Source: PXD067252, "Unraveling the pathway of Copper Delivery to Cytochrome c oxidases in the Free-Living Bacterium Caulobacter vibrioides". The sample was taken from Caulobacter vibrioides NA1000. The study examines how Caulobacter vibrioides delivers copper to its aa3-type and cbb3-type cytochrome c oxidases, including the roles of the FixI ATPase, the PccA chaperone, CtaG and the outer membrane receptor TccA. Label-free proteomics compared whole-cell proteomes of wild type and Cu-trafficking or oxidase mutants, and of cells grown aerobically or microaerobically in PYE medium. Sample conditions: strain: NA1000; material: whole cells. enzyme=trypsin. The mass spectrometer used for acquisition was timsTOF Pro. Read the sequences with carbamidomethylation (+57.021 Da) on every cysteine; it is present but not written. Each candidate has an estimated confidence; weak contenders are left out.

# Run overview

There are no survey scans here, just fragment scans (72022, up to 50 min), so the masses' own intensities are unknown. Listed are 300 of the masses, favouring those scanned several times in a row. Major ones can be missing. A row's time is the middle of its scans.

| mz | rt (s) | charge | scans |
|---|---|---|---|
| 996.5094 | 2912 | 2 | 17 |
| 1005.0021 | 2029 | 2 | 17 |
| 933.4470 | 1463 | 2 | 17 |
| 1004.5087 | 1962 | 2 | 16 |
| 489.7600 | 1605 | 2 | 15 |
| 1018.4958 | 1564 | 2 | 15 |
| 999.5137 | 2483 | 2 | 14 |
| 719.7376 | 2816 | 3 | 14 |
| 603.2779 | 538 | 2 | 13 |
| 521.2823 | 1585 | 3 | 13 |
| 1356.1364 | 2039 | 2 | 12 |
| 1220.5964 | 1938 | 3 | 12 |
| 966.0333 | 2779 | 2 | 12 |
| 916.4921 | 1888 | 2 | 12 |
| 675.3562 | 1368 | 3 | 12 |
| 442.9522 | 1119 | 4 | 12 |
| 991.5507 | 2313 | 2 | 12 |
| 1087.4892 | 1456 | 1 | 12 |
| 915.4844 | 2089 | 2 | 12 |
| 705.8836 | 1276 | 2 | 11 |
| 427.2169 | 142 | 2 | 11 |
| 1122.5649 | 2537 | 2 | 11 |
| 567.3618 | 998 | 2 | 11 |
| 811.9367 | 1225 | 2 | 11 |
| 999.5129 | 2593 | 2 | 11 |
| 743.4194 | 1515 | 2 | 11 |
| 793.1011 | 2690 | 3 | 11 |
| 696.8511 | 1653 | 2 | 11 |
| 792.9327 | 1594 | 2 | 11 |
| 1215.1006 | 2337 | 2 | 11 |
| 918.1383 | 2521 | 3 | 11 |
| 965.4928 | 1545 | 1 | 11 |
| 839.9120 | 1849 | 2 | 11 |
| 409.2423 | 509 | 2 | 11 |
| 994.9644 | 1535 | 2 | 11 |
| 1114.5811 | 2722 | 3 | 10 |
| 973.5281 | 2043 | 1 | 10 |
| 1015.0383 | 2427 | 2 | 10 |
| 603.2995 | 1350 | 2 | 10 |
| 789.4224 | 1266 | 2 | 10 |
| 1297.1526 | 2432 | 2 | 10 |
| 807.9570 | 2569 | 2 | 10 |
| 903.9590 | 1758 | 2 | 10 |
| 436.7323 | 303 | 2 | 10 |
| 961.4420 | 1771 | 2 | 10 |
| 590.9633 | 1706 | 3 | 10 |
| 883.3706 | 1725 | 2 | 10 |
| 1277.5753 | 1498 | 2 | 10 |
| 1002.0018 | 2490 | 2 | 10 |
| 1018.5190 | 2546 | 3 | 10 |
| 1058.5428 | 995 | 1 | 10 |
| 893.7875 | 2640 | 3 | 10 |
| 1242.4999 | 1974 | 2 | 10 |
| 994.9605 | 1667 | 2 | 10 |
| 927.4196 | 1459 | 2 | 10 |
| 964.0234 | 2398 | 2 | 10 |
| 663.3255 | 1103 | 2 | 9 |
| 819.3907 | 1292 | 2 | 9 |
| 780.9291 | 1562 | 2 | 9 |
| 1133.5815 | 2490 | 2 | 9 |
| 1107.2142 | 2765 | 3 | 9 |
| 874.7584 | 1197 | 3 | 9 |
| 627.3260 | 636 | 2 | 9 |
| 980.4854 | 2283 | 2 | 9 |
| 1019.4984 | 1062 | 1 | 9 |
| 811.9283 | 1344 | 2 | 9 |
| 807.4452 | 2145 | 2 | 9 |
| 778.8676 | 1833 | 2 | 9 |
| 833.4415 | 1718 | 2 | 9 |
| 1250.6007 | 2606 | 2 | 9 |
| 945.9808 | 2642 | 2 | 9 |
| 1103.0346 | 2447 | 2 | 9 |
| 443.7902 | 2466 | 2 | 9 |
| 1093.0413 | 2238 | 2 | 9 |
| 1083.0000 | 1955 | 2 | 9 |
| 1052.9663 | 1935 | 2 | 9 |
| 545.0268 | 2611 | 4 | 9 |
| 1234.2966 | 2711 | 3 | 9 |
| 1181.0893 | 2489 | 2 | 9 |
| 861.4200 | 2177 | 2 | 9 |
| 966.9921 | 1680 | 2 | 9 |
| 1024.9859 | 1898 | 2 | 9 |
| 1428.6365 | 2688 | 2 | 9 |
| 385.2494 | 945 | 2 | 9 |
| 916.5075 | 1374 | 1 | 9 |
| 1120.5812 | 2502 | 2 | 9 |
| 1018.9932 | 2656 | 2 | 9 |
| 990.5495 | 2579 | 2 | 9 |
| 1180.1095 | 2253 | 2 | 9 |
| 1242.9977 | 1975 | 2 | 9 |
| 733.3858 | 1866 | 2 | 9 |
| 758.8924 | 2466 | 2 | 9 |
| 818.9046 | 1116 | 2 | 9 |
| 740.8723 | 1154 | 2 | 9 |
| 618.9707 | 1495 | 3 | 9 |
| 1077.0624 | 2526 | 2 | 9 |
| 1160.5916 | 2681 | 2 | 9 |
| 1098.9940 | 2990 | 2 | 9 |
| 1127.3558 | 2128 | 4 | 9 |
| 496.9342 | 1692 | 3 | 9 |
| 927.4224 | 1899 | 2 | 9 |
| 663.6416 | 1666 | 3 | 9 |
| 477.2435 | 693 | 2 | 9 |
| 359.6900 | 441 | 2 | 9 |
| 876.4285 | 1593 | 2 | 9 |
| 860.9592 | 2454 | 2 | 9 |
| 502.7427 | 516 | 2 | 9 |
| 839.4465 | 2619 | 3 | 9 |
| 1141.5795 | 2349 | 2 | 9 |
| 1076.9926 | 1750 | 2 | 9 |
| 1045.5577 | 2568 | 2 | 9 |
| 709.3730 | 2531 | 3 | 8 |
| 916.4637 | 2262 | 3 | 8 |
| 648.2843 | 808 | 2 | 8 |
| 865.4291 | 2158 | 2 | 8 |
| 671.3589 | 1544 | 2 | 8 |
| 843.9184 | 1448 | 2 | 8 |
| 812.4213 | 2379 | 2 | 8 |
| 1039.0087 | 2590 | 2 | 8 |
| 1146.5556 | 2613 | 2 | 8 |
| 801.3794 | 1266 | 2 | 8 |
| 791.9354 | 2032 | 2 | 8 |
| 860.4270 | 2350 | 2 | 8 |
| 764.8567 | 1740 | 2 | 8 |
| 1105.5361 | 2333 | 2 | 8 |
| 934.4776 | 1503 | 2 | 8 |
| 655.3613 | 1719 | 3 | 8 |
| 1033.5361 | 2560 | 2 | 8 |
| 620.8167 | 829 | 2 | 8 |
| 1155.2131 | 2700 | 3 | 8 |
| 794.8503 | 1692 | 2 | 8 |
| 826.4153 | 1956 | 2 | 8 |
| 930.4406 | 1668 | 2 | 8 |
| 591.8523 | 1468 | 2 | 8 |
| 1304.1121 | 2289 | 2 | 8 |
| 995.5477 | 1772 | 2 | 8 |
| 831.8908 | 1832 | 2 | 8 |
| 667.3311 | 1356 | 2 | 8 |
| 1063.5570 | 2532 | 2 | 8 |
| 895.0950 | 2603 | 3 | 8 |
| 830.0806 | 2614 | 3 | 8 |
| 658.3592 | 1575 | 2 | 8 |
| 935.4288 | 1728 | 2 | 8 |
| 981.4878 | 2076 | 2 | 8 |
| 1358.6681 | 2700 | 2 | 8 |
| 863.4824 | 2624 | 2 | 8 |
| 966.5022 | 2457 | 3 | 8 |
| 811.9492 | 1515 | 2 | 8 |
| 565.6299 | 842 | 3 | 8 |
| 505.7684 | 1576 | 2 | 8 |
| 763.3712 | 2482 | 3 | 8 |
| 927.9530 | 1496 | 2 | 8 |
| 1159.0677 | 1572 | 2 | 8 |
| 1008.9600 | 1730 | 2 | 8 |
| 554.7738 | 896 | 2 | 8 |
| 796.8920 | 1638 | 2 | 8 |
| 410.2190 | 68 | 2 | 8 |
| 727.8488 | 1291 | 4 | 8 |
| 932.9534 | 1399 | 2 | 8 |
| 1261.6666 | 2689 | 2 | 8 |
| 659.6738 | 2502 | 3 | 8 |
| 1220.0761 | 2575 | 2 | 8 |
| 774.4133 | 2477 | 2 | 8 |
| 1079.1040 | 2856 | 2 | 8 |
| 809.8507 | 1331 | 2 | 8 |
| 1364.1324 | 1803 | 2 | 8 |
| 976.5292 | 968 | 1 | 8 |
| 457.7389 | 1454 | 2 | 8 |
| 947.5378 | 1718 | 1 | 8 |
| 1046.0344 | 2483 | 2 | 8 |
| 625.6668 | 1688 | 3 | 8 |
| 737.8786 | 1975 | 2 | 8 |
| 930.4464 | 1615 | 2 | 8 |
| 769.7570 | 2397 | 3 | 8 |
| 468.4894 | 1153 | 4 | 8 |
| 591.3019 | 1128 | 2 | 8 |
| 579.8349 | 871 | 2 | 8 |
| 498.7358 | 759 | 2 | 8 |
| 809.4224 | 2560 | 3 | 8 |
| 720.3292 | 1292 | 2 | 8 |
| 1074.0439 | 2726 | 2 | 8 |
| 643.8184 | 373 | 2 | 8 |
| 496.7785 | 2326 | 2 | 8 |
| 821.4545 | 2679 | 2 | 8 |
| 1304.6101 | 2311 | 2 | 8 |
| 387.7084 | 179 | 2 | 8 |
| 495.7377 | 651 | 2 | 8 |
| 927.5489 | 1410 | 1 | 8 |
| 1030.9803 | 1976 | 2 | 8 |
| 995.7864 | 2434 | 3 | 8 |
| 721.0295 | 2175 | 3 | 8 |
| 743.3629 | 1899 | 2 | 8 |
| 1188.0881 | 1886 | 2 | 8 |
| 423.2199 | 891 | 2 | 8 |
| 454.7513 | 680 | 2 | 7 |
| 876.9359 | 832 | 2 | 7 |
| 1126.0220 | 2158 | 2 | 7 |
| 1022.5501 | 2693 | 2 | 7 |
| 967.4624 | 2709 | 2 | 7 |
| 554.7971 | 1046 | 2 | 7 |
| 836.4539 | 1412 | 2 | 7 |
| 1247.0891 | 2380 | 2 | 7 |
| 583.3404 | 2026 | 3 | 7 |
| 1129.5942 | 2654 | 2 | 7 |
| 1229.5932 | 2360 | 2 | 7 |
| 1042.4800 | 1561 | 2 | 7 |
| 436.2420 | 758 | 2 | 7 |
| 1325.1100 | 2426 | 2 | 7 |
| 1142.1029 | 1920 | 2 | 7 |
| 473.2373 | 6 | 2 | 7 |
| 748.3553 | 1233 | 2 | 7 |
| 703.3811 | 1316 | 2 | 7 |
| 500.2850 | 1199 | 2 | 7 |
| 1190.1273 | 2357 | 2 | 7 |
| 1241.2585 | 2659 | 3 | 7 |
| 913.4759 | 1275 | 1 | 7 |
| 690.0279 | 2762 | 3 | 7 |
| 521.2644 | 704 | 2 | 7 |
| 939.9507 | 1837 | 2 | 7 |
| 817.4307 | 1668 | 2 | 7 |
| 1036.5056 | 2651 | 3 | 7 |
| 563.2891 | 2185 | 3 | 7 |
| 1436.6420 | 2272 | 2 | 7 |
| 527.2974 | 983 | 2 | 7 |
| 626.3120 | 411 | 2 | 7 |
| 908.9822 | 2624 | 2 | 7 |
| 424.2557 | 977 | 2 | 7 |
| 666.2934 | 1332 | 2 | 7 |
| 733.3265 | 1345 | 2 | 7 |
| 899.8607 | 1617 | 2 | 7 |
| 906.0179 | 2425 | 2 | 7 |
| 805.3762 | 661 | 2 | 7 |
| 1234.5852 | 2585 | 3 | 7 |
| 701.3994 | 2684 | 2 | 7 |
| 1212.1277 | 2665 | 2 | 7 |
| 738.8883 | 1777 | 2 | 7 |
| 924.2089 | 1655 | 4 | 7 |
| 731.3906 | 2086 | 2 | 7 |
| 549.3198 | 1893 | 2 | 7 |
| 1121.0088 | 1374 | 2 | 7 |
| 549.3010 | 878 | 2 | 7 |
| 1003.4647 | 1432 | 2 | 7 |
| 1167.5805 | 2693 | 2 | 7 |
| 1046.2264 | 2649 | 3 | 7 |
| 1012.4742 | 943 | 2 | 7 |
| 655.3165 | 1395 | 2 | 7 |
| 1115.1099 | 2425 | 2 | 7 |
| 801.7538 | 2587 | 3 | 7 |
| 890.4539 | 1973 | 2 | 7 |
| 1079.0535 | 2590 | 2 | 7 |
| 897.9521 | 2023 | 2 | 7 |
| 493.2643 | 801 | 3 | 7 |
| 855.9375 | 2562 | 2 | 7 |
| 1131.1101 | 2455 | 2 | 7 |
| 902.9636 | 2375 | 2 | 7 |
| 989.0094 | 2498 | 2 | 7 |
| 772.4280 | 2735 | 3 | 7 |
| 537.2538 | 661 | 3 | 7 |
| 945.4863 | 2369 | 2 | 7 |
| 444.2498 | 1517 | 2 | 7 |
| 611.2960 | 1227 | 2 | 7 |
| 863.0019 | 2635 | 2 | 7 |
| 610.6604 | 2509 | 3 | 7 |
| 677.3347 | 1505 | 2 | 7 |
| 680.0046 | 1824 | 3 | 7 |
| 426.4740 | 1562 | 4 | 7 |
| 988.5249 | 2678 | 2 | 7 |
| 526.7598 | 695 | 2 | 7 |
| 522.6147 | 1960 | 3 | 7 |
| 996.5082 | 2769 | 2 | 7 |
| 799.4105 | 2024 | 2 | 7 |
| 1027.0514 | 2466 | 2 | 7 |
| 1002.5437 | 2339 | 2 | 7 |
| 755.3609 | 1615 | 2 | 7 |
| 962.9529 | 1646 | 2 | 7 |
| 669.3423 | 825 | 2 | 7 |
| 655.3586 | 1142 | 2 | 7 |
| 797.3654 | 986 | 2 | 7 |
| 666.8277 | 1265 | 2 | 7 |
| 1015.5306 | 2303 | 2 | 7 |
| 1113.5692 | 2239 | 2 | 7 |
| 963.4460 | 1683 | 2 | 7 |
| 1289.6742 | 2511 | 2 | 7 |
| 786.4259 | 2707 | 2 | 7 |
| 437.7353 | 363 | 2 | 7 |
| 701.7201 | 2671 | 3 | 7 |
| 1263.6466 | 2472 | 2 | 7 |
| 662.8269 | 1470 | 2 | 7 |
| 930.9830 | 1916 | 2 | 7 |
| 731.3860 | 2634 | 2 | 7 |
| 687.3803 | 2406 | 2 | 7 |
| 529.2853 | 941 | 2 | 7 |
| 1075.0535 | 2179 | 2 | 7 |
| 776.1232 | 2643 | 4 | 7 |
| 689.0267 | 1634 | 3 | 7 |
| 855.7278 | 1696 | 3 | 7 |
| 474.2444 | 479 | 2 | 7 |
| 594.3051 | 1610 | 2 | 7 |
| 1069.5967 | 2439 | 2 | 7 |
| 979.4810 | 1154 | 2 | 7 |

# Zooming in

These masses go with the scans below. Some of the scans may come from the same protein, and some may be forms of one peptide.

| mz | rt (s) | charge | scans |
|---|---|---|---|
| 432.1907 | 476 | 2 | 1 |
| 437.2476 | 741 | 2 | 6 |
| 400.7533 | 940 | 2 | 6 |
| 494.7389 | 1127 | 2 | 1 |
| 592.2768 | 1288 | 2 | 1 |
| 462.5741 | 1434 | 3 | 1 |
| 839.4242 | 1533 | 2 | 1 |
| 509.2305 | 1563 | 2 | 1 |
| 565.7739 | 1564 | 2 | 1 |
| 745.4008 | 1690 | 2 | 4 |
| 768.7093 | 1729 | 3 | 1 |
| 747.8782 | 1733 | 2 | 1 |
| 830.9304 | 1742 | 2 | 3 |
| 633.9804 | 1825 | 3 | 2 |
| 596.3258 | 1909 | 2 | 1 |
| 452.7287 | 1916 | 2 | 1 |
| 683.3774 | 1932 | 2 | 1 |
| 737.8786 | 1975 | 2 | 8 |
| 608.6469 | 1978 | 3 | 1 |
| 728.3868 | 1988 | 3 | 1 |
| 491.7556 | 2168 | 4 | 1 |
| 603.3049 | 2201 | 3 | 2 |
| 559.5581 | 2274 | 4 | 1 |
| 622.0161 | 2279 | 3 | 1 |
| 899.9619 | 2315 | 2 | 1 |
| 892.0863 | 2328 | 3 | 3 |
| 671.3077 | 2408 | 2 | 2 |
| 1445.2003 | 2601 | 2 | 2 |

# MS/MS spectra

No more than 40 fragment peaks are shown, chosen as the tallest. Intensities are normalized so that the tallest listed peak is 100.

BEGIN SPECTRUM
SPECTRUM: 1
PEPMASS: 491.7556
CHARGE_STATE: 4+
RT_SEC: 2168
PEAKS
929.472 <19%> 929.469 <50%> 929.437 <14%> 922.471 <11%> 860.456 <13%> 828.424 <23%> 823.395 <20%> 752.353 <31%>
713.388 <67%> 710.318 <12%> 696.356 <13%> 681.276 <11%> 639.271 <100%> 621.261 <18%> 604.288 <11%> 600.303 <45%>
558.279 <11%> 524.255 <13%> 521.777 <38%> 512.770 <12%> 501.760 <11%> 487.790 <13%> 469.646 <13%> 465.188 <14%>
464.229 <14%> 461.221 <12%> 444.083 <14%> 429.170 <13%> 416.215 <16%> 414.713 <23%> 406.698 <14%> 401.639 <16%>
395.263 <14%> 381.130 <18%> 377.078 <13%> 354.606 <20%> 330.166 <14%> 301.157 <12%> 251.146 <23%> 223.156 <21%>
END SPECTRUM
Peaks accounted for:
600.303: y4
713.388: y5 +L
828.424: y6 +D
414.713: y6^2
929.469: y7 +T
521.777: y8^2 +L
251.146: b2 +HI
524.255: b5 +SDA
639.271: b6 +D
752.353: b7 +I
823.395: b8 +A
922.471: b9 +V
696.356: y5-17
512.770: y8-18^2
621.261: b6-18
223.156: a2
330.166: LTD internal
Candidate: HISDADIAVLTDLCHKR (confident, 99%)

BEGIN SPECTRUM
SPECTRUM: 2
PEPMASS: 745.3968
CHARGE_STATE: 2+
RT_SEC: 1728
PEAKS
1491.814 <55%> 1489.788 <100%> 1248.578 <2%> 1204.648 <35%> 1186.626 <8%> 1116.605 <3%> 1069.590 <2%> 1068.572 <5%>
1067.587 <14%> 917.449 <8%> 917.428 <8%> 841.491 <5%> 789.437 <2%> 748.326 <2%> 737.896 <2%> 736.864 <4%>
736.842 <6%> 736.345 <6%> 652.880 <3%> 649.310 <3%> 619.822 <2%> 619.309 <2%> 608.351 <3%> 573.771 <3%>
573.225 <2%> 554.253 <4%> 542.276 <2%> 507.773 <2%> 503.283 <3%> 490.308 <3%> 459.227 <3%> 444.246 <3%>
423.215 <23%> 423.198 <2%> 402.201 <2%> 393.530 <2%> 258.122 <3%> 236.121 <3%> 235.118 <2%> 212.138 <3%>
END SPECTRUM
Peaks accounted for:
841.491: y8
1067.587: y10 +PE
1204.648: y11 +H
423.215: b3 +WVH
649.310: b5 +PE
1186.626: y11-18
1489.788: precursor
Candidate: WVHPEQGVLTPAR (probable, 90%)

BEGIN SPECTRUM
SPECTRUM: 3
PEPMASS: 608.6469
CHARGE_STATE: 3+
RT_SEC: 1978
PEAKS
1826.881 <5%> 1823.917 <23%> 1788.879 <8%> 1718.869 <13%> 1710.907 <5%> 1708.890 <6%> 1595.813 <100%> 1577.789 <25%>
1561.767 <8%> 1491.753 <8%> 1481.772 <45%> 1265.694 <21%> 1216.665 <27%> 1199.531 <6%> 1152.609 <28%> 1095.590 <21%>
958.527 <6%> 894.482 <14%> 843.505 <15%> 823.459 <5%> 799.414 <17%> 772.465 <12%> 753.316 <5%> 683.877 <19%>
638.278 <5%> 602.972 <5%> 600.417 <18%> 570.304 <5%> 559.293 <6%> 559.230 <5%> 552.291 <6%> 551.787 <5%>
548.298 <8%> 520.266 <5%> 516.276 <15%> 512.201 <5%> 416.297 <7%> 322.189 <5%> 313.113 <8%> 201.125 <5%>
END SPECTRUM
Peaks accounted for:
416.297: y3 +LKR
600.417: y5 +AL
772.465: y7 +GD
843.505: y8 +A
958.527: y9 +D
1095.590: y10 +H
548.298: y10^2
1152.609: y11 +G
1265.694: y12 +L
683.877: y13^2 +T
1481.772: y14 +D
1595.813: y15 +N
1708.890: y16 +I
570.304: y16^3
559.230: b5
1577.789: y15-18
201.125: a2
602.972: precursor-17^3
1823.917: precursor
Candidate: DINDTLGHDAGDALLKR (confident, 99%)

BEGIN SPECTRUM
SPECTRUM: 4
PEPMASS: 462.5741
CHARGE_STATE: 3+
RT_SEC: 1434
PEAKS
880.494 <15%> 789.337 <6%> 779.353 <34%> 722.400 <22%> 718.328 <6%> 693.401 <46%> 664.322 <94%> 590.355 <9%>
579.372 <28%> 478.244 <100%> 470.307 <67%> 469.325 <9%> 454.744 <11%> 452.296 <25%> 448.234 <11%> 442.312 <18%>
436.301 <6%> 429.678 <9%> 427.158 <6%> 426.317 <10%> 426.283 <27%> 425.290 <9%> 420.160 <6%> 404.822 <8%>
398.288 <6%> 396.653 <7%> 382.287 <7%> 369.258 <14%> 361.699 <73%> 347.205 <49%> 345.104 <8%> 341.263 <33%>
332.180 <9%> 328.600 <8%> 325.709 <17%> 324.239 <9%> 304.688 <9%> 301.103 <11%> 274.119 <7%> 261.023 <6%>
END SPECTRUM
Peaks accounted for:
347.205: y3 +ATR
478.244: y4 +M
664.322: y5 +W
779.353: y6 +D
369.258: b3 +RVI
470.307: b4 +T
722.400: b6 +HD
361.699: b6^2
454.744: b7^2 +W
452.296: b4-18
341.263: a3
442.312: a4
Candidate: RVITHDWMATR (confident, 99%)

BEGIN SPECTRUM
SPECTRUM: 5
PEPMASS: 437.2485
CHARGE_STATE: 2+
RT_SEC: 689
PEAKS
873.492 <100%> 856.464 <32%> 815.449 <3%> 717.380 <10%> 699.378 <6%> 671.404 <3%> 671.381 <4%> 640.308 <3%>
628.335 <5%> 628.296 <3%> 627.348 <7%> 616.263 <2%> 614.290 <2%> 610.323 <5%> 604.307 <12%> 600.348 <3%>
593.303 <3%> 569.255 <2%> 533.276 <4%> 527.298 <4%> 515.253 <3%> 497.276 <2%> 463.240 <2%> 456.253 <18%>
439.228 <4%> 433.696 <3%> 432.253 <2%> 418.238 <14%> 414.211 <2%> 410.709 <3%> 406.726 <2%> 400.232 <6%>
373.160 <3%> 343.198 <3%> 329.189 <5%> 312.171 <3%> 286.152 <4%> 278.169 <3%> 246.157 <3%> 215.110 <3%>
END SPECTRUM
Peaks accounted for:
246.157: y2 +AR
418.238: y4 +AT
533.276: y5 +D
604.307: y6 +A
717.380: y7 +I
456.253: b4
527.298: b5 +A
628.335: b6 +T
699.378: b7 +A
329.189: y3-18
400.232: y4-18
515.253: y5-18
439.228: b4-17
610.323: b6-18
600.348: a6
671.381: a7
873.492: precursor
Candidate: RIADATAR (confident, 99%)

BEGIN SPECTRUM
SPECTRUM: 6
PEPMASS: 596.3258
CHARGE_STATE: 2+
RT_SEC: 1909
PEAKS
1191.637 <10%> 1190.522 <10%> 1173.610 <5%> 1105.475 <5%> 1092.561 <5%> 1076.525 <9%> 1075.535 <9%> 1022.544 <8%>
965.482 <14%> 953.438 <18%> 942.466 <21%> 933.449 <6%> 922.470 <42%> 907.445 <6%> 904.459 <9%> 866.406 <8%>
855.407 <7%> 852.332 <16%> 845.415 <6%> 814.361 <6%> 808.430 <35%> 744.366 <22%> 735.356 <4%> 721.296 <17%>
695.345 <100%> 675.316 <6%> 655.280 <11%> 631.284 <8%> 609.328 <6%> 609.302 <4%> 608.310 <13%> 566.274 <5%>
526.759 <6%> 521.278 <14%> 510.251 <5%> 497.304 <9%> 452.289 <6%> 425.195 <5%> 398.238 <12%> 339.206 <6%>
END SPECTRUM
Peaks accounted for:
521.278: y4
608.310: y5 +S
695.345: y6 +S
808.430: y7 +I
922.470: y8 +N
1092.561: y10 +AV
497.304: b5
904.459: y8-18
1075.535: y10-17
1191.637: precursor
398.238: AVNI internal
Candidate: VAVNISSAQFR (confident, 99%)

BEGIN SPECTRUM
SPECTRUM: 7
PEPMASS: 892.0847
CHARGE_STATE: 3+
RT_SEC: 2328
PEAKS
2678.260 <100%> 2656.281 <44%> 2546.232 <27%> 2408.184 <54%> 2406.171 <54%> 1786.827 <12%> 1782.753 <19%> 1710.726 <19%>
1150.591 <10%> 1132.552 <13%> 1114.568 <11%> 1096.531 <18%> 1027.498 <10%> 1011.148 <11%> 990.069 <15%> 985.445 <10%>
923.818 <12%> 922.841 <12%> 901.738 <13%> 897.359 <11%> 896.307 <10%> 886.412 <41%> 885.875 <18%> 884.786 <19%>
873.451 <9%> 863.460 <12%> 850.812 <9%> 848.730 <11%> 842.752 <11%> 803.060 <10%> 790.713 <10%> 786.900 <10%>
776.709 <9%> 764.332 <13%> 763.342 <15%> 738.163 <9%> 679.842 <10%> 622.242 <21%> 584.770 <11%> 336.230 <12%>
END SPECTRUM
Peaks accounted for:
863.460: y7
786.900: y15^2
2406.171: y22
622.242: b5
763.342: b14^2
1710.726: b16 +NA
1132.552: y10-17
886.412: precursor-17^3
Candidate: MHTDHAFYVGGTHANATFLGELER (probable, 90%)

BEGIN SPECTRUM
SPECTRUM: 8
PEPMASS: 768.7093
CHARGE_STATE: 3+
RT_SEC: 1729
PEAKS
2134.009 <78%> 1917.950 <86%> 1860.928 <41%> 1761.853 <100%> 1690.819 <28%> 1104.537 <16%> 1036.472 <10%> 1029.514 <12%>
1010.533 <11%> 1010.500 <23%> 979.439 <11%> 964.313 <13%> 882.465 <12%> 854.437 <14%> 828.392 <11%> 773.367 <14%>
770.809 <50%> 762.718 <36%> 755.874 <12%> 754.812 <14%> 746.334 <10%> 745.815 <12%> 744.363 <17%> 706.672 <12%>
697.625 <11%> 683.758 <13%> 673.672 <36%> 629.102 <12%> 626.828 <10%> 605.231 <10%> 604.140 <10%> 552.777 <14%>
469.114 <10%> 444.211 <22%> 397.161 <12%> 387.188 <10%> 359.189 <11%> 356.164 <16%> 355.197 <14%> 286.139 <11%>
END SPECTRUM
Peaks accounted for:
1104.537: y9
552.777: y9^2
1690.819: y15
1761.853: y16 +A
1860.928: y17 +V
1917.950: y18 +G
673.672: y19^3 +T
2134.009: y20 +D
286.139: b3 +GID
387.188: b4 +T
444.211: b5 +G
744.363: b16-18^2
762.718: precursor-18^3
Candidate: GIDTGVADVIGSDHAPHTREEK (probable, 90%)

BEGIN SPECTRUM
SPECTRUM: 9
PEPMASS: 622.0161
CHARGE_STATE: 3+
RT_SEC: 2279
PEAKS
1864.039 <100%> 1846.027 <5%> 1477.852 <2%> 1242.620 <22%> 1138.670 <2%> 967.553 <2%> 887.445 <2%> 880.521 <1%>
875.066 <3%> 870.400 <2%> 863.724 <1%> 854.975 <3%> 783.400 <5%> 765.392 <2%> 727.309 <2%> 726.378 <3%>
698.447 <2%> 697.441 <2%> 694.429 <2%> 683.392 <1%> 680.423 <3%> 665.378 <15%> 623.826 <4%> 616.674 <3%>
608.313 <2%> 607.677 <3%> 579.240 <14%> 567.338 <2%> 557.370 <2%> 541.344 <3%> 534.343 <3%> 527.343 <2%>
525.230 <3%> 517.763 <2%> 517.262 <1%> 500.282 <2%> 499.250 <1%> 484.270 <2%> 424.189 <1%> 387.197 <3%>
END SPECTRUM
Peaks accounted for:
527.343: y4
697.441: y6 +LG
1138.670: y11
1477.852: y14 +IPE
387.197: b3 +RTE
500.282: b4 +I
726.378: b6 +PE
783.400: b7 +G
484.270: b9^2 +LA
567.338: y5-17
680.423: y6-17
765.392: b7-18
1864.039: precursor
Candidate: RTEIPEGLAEALGVRPR (probable, 90%)

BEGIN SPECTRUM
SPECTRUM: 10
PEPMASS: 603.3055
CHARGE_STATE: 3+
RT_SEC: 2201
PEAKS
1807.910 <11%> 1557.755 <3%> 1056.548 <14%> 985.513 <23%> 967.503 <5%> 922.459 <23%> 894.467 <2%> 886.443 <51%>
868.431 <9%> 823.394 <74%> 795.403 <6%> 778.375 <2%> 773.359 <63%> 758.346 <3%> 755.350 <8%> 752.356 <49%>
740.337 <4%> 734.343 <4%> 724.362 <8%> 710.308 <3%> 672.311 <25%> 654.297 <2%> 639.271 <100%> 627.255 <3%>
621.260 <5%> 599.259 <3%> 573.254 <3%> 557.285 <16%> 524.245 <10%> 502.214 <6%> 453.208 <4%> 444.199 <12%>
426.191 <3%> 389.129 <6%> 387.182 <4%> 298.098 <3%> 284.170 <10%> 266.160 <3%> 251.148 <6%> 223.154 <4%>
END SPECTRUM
Compared with scan 1, the neutral mass is about 156.10 Da lighter. Shared peaks include that scan's b2, b5, b6, b7, b8 and b9. Moved by the same mass: scan 1's y4 to 444.199 (y3 here), y5 to 557.285 (y4 here), y6 to 672.311 (y5 here), y7 to 773.359 (y6 here).
Peaks accounted for:
284.170: y2 +HK
444.199: y3 +C
557.285: y4 +L
672.311: y5 +D
773.359: y6 +T
387.182: y6^2
886.443: y7 +L
985.513: y8 +V
1056.548: y9 +A
1557.755: y14
251.148: b2 +HI
453.208: b4 +SD
524.245: b5 +A
639.271: b6 +D
752.356: b7 +I
823.394: b8 +A
922.459: b9 +V
266.160: y2-18
426.191: y3-18
654.297: y5-18
755.350: y6-18
868.431: y7-18
967.503: y8-18
621.260: b6-18
734.343: b7-18
223.154: a2
724.362: a7
795.403: a8
894.467: a9
298.098: CH internal
389.129: SDAD internal
Candidate: HISDADIAVLTDLCHK (confident, 99%)

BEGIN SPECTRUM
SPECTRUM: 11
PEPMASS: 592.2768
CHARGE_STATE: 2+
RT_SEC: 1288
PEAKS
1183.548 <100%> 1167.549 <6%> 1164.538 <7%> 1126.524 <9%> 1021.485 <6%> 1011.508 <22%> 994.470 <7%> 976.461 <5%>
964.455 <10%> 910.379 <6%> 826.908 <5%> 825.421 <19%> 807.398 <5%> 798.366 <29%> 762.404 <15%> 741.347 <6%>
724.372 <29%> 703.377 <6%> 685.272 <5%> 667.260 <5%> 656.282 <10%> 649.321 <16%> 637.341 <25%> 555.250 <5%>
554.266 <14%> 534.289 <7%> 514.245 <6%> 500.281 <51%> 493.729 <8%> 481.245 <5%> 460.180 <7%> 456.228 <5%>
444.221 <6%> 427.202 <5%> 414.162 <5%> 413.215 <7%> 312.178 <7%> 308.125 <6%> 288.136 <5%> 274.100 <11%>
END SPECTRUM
Peaks accounted for:
500.281: y4
637.341: y5 +H
724.372: y6 +S
825.421: y7 +T
413.215: y7^2
1011.508: y8 +W
1126.524: y9 +D
460.180: b4
910.379: b8
807.398: y7-18
994.470: y8-17
555.250: y9-17^2
1183.548: precursor
Candidate: GDWTSHPEVR (confident, 99%)

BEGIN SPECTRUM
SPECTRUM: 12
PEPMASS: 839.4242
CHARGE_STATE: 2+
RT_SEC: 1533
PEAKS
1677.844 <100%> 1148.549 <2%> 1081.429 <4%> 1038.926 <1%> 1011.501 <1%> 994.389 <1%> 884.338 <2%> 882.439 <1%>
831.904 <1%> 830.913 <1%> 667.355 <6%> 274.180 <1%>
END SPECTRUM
Peaks accounted for:
1011.501: y8
667.355: b7
830.913: precursor-17^2
1677.844: precursor
Candidate: GLARPGDWTSHPEVR (possible, 60%)

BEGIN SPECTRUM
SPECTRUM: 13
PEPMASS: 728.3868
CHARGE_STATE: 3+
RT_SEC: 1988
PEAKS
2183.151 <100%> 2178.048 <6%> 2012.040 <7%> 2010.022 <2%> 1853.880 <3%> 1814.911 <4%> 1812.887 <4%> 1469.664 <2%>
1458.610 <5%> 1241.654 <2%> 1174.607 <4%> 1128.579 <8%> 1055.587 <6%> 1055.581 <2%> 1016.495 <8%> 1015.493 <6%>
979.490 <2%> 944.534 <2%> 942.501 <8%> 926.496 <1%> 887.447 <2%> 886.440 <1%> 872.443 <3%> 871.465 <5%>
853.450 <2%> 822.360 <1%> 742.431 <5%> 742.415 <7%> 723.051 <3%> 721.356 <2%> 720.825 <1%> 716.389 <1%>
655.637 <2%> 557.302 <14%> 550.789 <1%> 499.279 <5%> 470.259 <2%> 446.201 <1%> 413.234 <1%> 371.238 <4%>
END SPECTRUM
Peaks accounted for:
371.238: y3 +PVR
557.302: y5 +GE
742.415: y7 +GK
871.465: y8 +E
942.501: y9 +A
1055.587: y10 +I
1814.911: y16
886.440: b8
1015.493: b9 +E
1128.579: b10 +I
1241.654: b11 +I
1812.887: b17
853.450: y8-18
2183.151: precursor
887.447: b8 isotope
Candidate: GIVVMRDDEIIAEGKGEPVR (probable, 90%)

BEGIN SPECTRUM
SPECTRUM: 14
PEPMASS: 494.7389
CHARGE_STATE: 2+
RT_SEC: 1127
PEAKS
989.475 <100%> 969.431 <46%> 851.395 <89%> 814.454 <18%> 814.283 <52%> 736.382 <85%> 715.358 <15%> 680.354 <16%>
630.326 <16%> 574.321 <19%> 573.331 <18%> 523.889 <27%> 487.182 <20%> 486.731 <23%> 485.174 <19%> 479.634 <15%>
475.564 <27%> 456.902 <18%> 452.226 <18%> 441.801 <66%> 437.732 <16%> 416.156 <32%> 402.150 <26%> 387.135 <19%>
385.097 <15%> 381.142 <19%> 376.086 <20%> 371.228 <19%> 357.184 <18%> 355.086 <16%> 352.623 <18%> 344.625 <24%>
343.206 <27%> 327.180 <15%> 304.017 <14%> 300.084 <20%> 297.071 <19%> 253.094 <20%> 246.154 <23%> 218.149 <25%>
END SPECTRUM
Peaks accounted for:
246.154: y2 +AR
343.206: y3 +P
736.382: y6 +YVM
851.395: y7 +D
253.094: b2 +HD
416.156: b3 +Y
Candidate: HDYVMPAR (confident, 99%)

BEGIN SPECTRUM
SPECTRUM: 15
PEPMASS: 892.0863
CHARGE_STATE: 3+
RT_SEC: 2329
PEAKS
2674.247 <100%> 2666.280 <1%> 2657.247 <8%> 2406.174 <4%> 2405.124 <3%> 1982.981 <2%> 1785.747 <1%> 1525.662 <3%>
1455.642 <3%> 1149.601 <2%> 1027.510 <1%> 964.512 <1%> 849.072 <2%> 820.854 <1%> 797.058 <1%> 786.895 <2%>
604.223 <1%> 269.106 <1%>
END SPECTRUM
Peaks accounted for:
964.512: y8
1149.601: y10 +NA
786.895: y15^2
2406.174: y22
269.106: b2 +MH
1525.662: b14
604.223: b5-18
2674.247: precursor
Candidate: MHTDHAFYVGGTHANATFLGELER (possible, 60%)

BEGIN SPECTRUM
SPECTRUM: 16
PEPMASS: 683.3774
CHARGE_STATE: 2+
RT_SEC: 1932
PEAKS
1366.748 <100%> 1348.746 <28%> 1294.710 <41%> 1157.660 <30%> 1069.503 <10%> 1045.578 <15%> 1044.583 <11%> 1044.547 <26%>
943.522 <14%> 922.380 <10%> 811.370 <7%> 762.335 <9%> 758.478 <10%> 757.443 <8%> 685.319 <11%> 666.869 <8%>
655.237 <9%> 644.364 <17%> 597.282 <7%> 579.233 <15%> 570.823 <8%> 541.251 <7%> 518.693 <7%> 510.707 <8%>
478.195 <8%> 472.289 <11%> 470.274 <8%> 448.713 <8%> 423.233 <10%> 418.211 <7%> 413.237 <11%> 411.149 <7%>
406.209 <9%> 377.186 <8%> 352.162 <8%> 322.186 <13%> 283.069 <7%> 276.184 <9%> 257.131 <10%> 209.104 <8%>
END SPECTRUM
Peaks accounted for:
418.211: y4
644.364: y6 +LI
757.443: y7 +L
943.522: y9 +GE
1044.583: y10 +T
1157.660: y11 +L
1294.710: y12 +H
209.104: b2 +AH
322.186: b3 +L
423.233: b4 +T
570.823: y11-17^2
413.237: GELL internal
1045.578: y10 isotope
Candidate: AHLTGELLIGGER (confident, 99%)

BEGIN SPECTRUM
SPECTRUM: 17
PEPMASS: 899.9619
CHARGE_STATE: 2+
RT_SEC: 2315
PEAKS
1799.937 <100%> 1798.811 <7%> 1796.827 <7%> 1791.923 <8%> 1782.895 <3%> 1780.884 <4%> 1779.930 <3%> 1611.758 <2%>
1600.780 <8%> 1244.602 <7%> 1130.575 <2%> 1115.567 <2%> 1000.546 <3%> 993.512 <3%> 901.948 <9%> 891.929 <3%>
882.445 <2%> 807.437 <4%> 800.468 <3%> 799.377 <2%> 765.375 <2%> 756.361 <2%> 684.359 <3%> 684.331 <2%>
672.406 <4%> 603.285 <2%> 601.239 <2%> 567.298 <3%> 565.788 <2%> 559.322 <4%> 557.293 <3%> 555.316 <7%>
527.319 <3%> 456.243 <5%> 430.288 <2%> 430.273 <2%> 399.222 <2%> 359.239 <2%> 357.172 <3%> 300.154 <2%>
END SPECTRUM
Peaks accounted for:
359.239: y3 +LAR
430.273: y4 +A
559.322: y5 +E
672.406: y6 +L
800.468: y7 +Q
1000.546: y9 +AE
1115.567: y10 +D
1244.602: y11 +E
765.375: y14^2 +EGV
1600.780: y15 +A
399.222: b4
456.243: b5 +G
555.316: b6 +V
684.359: b7 +E
799.377: b8 +D
756.361: y14-18^2
527.319: a6
300.154: VAE internal
Candidate: VVAEGVEDAEQLEALAR (confident, 99%)

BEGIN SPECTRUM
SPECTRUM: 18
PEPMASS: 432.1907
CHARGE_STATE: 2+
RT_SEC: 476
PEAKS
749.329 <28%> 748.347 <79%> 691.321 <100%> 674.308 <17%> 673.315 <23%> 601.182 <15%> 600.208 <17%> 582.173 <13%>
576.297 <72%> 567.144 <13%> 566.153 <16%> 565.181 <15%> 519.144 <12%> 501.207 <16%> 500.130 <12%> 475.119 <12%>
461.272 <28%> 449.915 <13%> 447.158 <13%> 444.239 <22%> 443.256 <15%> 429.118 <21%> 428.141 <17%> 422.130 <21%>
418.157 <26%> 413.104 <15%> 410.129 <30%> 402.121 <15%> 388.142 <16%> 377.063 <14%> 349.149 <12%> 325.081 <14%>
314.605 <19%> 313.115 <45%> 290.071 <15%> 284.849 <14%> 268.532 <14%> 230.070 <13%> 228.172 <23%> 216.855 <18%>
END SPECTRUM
Peaks accounted for:
576.297: y5
691.321: y6 +D
748.347: y7 +G
519.144: b5
673.315: y6-18
Candidate: DGDACAVR (probable, 90%)

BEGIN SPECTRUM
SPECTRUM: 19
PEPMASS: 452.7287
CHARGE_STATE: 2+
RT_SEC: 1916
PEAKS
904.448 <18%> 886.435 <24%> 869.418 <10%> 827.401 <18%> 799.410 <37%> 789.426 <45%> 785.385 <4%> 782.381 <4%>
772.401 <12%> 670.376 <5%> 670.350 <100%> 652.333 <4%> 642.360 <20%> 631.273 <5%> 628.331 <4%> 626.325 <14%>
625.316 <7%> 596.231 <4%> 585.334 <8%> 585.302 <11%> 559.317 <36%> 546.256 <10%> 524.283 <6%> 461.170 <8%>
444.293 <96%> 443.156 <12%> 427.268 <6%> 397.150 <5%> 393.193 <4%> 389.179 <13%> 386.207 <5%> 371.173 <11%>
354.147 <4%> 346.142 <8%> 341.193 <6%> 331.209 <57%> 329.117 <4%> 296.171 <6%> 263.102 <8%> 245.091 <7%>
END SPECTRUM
Peaks accounted for:
331.209: y3 +GVR
444.293: y4 +I
559.317: y5 +D
642.360: y6 +T(-18.01)
789.426: y7 +F
263.102: b2 +DF
346.142: b3 +T(-18.01)
461.170: b4 +D
631.273: b6 +IG
427.268: y4-17
772.401: y7-17
386.207: y7-18^2
245.091: b2-18
443.156: b4-18
904.448: precursor
Candidate: DFT(-18.01)DIGVR (probable, 85%)

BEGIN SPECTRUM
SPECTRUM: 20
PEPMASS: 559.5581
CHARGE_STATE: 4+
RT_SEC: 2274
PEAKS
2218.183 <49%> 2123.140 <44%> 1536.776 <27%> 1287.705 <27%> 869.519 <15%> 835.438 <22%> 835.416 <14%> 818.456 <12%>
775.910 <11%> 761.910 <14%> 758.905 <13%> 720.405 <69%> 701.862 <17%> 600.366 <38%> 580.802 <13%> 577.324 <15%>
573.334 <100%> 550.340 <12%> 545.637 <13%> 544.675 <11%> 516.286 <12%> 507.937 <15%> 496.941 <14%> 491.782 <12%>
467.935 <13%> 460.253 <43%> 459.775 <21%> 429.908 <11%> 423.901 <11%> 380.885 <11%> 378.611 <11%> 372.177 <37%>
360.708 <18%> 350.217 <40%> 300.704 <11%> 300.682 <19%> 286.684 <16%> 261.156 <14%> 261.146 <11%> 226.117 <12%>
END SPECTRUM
Peaks accounted for:
261.156: y2 +NK
460.253: y4 +AQ
573.334: y5 +L
720.405: y6 +F
360.708: y6^2
835.438: y7 +D
1536.776: y13
350.217: b3 +IHV
600.366: b5 +LH
300.682: b5^2
1287.705: b11
429.908: b11^3
372.177: EEI internal
Candidate: IHVLHVTTKEEIDFLAQNK (confident, 99%)

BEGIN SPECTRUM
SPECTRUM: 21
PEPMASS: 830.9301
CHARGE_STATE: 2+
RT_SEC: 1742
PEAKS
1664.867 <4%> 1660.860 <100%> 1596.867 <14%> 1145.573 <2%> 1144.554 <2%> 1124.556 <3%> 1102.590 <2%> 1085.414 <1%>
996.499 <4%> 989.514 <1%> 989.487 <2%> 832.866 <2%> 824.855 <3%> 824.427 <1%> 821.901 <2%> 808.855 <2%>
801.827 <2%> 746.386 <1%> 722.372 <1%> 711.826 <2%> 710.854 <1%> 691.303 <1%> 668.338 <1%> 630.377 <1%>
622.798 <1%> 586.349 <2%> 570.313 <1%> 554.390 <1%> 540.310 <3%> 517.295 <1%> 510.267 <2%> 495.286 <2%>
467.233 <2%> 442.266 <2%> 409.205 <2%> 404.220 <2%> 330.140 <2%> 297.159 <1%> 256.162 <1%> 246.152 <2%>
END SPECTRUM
Peaks accounted for:
404.220: y4
517.295: y5 +I
630.377: y6 +I
989.487: y9 +DDE
1145.573: y10 +R
1144.554: b10
Candidate: GIVVM(+15.99)RDDEIIAEGK (probable, 90%)

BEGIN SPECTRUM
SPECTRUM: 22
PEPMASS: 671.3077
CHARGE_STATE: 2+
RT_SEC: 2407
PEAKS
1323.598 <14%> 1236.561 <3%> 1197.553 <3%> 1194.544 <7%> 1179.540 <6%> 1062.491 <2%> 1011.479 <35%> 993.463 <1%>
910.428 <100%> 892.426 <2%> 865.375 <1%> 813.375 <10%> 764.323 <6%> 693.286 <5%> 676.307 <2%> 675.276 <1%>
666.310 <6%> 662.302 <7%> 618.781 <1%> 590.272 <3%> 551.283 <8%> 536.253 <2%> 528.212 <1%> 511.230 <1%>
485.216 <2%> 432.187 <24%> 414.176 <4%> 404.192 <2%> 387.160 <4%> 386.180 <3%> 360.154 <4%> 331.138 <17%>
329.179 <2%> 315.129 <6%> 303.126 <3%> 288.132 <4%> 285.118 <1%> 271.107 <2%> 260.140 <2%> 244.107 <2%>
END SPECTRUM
Peaks accounted for:
551.283: y5
666.310: y6 +D
813.375: y7 +F
910.428: y8 +P
1011.479: y9 +T
1197.553: y10 +W
331.138: b3 +SGW
432.187: b4 +T
676.307: b6 +PF
329.179: y3-18
892.426: y8-18
993.463: y9-18
1179.540: y10-18
590.272: y10-18^2
1236.561: y11-18
618.781: y11-18^2
414.176: b4-18
511.230: b5-18
404.192: a4
662.302: precursor-18^2
244.107: GW internal
260.140: WT-28 internal
288.132: WT internal
360.154: PFD internal
693.286: PFDGFE internal
Candidate: SGWTPFDGFEAK (confident, 99%)

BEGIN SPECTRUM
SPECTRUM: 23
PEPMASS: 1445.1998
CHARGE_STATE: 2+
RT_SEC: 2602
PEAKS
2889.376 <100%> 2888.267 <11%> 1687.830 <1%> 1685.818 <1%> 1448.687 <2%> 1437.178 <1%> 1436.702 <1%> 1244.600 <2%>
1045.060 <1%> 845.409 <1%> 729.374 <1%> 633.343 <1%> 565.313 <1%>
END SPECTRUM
Peaks accounted for:
729.374: y7
1244.600: y12
1685.818: y16
1436.702: precursor-17^2
2889.376: precursor
Candidate: GAALGGVTAVFEMPNTEPTTTDPDALADK (possible, 60%)

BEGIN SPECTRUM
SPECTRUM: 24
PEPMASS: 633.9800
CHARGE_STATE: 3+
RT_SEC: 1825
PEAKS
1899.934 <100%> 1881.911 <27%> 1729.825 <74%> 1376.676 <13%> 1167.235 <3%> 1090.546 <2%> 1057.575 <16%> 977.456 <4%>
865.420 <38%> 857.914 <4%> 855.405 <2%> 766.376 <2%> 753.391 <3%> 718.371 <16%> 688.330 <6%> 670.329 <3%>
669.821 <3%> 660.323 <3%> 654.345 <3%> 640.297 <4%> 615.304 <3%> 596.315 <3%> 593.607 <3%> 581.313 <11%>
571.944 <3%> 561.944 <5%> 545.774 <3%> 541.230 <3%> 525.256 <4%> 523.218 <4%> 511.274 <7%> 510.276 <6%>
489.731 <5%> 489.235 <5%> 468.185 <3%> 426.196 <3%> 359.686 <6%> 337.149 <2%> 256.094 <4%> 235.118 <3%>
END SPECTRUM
Peaks accounted for:
510.276: y4
581.313: y5 +A
718.371: y6 +H
359.686: y6^2
977.456: y9 +GSD
489.235: y9^2
1090.546: y10 +I
545.774: y10^2
688.330: y13^2 +ADV
766.376: y15^2 +GV
1729.825: y17 +DT(-18.01)
865.420: y17^2
426.196: b5
596.315: b7 +VA
660.323: b14^2
1899.934: precursor
235.118: PH internal
256.094: DT(-18.01)G internal
Candidate: GIDT(-18.01)GVADVIGSDHAPHTR (possible, 60%); GID(-18.01)TGVADVIGSDHAPHTR (unlikely, 30%)
The fragments leave the site open.

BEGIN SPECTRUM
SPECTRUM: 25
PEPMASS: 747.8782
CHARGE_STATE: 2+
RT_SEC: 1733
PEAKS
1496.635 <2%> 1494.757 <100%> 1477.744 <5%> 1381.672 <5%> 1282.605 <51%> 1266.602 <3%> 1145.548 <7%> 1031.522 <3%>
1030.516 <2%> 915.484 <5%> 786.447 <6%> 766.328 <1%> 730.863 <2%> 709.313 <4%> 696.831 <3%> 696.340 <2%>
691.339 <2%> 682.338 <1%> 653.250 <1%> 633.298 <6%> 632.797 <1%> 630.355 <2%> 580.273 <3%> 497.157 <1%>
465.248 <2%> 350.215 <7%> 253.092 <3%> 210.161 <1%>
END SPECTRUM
Peaks accounted for:
630.355: y5
786.447: y7 +GV
915.484: y8 +E
1030.516: y9 +D
1145.548: y10 +D
1282.605: y11 +H
1381.672: y12 +V
691.339: y12^2
350.215: b3 +LVH
465.248: b4 +D
580.273: b5 +D
709.313: b6 +E
766.328: b7 +G
632.797: y11-18^2
633.298: y11-17^2
682.338: y12-18^2
1494.757: precursor
253.092: HD internal
1031.522: y9 isotope
Candidate: LVHDDEGVENVLR (confident, 99%)

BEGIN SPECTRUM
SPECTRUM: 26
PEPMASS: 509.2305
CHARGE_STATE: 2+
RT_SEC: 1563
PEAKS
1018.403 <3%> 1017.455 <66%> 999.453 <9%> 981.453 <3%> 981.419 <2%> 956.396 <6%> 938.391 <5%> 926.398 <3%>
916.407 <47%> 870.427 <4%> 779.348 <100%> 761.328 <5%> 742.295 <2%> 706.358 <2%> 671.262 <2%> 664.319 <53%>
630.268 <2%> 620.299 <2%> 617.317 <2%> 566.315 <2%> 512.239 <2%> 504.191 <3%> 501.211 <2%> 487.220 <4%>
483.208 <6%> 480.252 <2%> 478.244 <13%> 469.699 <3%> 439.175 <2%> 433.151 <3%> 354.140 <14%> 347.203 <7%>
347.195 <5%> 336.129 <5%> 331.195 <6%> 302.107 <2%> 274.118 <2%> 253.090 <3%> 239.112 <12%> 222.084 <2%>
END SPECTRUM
Compared with scan 4, this peptide measures about 368.25 Da lighter. Recurring here: scan 4's y3, y4, y5 and y6. Moved by the same mass: that scan's b6 to 354.140 (b3 here).
Peaks accounted for:
347.203: y3 +ATR
478.244: y4 +M
664.319: y5 +W
779.348: y6 +D
916.407: y7 +H
239.112: b2 +TH
354.140: b3 +D
671.262: b5 +WM
336.129: b5^2
742.295: b6 +A
1017.455: precursor
253.090: HD internal
433.151: DWM internal
439.175: HDW internal
504.191: DWMA internal
Candidate: THDWMATR (confident, 99%)

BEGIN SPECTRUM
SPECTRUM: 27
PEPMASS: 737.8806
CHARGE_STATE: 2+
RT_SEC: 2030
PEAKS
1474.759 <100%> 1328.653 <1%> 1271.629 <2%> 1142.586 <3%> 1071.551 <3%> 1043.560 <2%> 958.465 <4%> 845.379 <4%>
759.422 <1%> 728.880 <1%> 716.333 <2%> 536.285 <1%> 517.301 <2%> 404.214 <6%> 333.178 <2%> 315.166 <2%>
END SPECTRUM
Relative to scan 21, the neutral mass is about 186.10 Da lighter. Recurring here: scan 21's y4 and y5. Shifted by that mass: scan 21's b10 to 958.465 (b8 here).
Peaks accounted for:
333.178: y3 +EGK
404.214: y4 +A
517.301: y5 +I
759.422: y7 +EI
716.333: b6
845.379: b7 +E
958.465: b8 +I
1071.551: b9 +I
536.285: b9^2
1142.586: b10 +A
1271.629: b11 +E
1328.653: b12 +G
315.166: y3-18
1043.560: a9
728.880: precursor-18^2
1474.759: precursor
Candidate: VVMRDDEIIAEGK (confident, 99%)

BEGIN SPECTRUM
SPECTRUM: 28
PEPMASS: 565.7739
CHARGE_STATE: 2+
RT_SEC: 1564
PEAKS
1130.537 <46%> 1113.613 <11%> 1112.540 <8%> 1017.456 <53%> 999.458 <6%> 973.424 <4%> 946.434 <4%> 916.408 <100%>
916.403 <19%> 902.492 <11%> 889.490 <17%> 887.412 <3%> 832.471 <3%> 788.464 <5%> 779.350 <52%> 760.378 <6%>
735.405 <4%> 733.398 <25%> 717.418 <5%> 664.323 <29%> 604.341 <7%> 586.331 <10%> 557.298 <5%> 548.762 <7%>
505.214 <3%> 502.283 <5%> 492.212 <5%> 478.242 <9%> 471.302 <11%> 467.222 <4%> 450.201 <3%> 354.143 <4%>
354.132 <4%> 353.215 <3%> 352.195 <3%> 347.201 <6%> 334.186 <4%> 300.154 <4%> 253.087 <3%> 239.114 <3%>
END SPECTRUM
Relative to scan 26, this peptide measures about 113.09 Da heavier. Shared peaks include that scan's y3, y4, y5, y6 and y7. Shifted by that mass: scan 26's b2 to 352.195 (b3 here), b3 to 467.222 (b4 here).
Peaks accounted for:
347.201: y3 +ATR
478.242: y4 +M
664.323: y5 +W
779.350: y6 +D
916.408: y7 +H
1017.456: y8 +T
352.195: b3 +ITH
467.222: b4 +D
450.201: y7-17^2
999.458: y8-18
334.186: b3-18
1130.537: precursor
239.114: TH internal
Candidate: ITHDWMATR (confident, 99%)

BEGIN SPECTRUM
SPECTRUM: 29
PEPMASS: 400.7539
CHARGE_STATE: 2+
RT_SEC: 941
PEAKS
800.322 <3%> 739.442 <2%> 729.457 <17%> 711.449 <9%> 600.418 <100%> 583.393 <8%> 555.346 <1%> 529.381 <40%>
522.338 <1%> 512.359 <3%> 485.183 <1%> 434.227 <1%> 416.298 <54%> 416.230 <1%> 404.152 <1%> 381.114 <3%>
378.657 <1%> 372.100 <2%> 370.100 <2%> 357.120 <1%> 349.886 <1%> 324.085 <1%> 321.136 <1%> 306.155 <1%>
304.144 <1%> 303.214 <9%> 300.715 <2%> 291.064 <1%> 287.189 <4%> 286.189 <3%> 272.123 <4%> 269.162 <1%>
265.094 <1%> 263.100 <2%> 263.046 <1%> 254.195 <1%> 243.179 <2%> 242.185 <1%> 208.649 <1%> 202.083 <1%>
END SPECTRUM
Peaks accounted for:
303.214: y2 +KR
416.298: y3 +L
529.381: y4 +I
600.418: y5 +A
300.715: y5^2
729.457: y6 +E
272.123: b3 +AEA
286.189: y2-17
512.359: y4-17
583.393: y5-17
711.449: y6-18
242.185: LK internal
Candidate: AEAILKR (confident, 99%)

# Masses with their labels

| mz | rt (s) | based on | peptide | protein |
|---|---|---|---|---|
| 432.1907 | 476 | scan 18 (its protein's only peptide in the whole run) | DGDACAVR | Response regulatory domain-containing protein (A0A290MRA0) (rests on one peptide) |
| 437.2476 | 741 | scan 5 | RIADATAR | pdxJ |
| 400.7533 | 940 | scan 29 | AEAILKR | pdxJ |
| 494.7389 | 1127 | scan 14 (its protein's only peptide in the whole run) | HDYVMPAR | Ribosomal-protein-alanine acetyltransferase (A0A0H3CB59) (rests on one peptide) |
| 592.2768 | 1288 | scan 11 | GDWTSHPEVR | Dihydroorotase (A0A0H3C5S1) |
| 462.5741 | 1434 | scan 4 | RVITHDWMATR | Dihydroorotase (A0A0H3C5S1) |
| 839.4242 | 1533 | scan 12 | GLARPGDWTSHPEVR (uncertain) | Dihydroorotase (A0A0H3C5S1), if the peptide is right |
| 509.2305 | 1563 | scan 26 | THDWMATR | Dihydroorotase (A0A0H3C5S1) |
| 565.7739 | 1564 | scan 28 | ITHDWMATR | Dihydroorotase (A0A0H3C5S1) |
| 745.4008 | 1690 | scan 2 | WVHPEQGVLTPAR | PAS-family GGDEF/EAL protein (A0A0H3C5D0) |
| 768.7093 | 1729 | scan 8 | GIDTGVADVIGSDHAPHTREEK | Dihydroorotase (A0A0H3C5S1) |
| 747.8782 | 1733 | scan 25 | LVHDDEGVENVLR | Dihydroorotase (A0A0H3C5S1) |
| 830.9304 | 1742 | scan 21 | GIVVM(+15.99)RDDEIIAEGK | Dihydroorotase (A0A0H3C5S1) |
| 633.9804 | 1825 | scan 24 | GIDT(-18.01)GVADVIGSDHAPHTR (site uncertain) | Dihydroorotase (A0A0H3C5S1) |
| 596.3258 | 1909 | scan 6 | VAVNISSAQFR | PAS-family GGDEF/EAL protein (A0A0H3C5D0) |
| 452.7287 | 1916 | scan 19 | DFT(-18.01)DIGVR | Dihydroorotase (A0A0H3C5S1) |
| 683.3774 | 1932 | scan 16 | AHLTGELLIGGER | 2,5-dioxovalerate dehydrogenase (A0A0H3CBS0) |
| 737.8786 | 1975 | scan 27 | VVMRDDEIIAEGK | Dihydroorotase (A0A0H3C5S1) |
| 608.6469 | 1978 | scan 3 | DINDTLGHDAGDALLKR | PAS-family GGDEF/EAL protein (A0A0H3C5D0) |
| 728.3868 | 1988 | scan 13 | GIVVMRDDEIIAEGKGEPVR | Dihydroorotase (A0A0H3C5S1) |
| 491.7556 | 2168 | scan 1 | HISDADIAVLTDLCHKR | pdxJ |
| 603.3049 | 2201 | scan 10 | HISDADIAVLTDLCHK | pdxJ |
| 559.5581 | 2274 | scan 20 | IHVLHVTTKEEIDFLAQNK | Dihydroorotase (A0A0H3C5S1) |
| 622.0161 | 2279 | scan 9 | RTEIPEGLAEALGVRPR | CC_3221 |
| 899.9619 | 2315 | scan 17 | VVAEGVEDAEQLEALAR | PAS-family GGDEF/EAL protein (A0A0H3C5D0) |
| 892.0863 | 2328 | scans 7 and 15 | MHTDHAFYVGGTHANATFLGELER | Dihydroorotase (A0A0H3C5S1) |
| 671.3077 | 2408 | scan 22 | SGWTPFDGFEAK | Dihydroorotase (A0A0H3C5S1) |
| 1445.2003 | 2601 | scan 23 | GAALGGVTAVFEMPNTEPTTTDPDALADK (uncertain) | Dihydroorotase (A0A0H3C5S1), if the peptide is right |

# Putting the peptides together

- Scans 1, 5, 10 and 29: 4 peptides of Pyridoxine 5'-phosphate synthase (pdxJ, B8H623). These scans cover residues 51-67, 117-124 and 173-179 of its 254 residues.
- Scans 2, 3, 6 and 17: 4 peptides of PAS-family GGDEF/EAL protein (CCNA_00692, A0A0H3C5D0). These scans cover residues 314-330, 482-494, 533-543 and 649-665 of its 694 residues.
- Scans 4, 7, 8, 11, 13, 19, 20, 21, 22, 24, 25, 26, 27 and 28: 14 peptides of Dihydroorotase (CCNA_00392, A0A0H3C5S1). These scans cover residues 21-28, 118-141, 160-172, 198-207, 230-248, 293-314, 386-408 and 418-437 of its 444 residues. Scans 12, 15 and 23 may belong here too.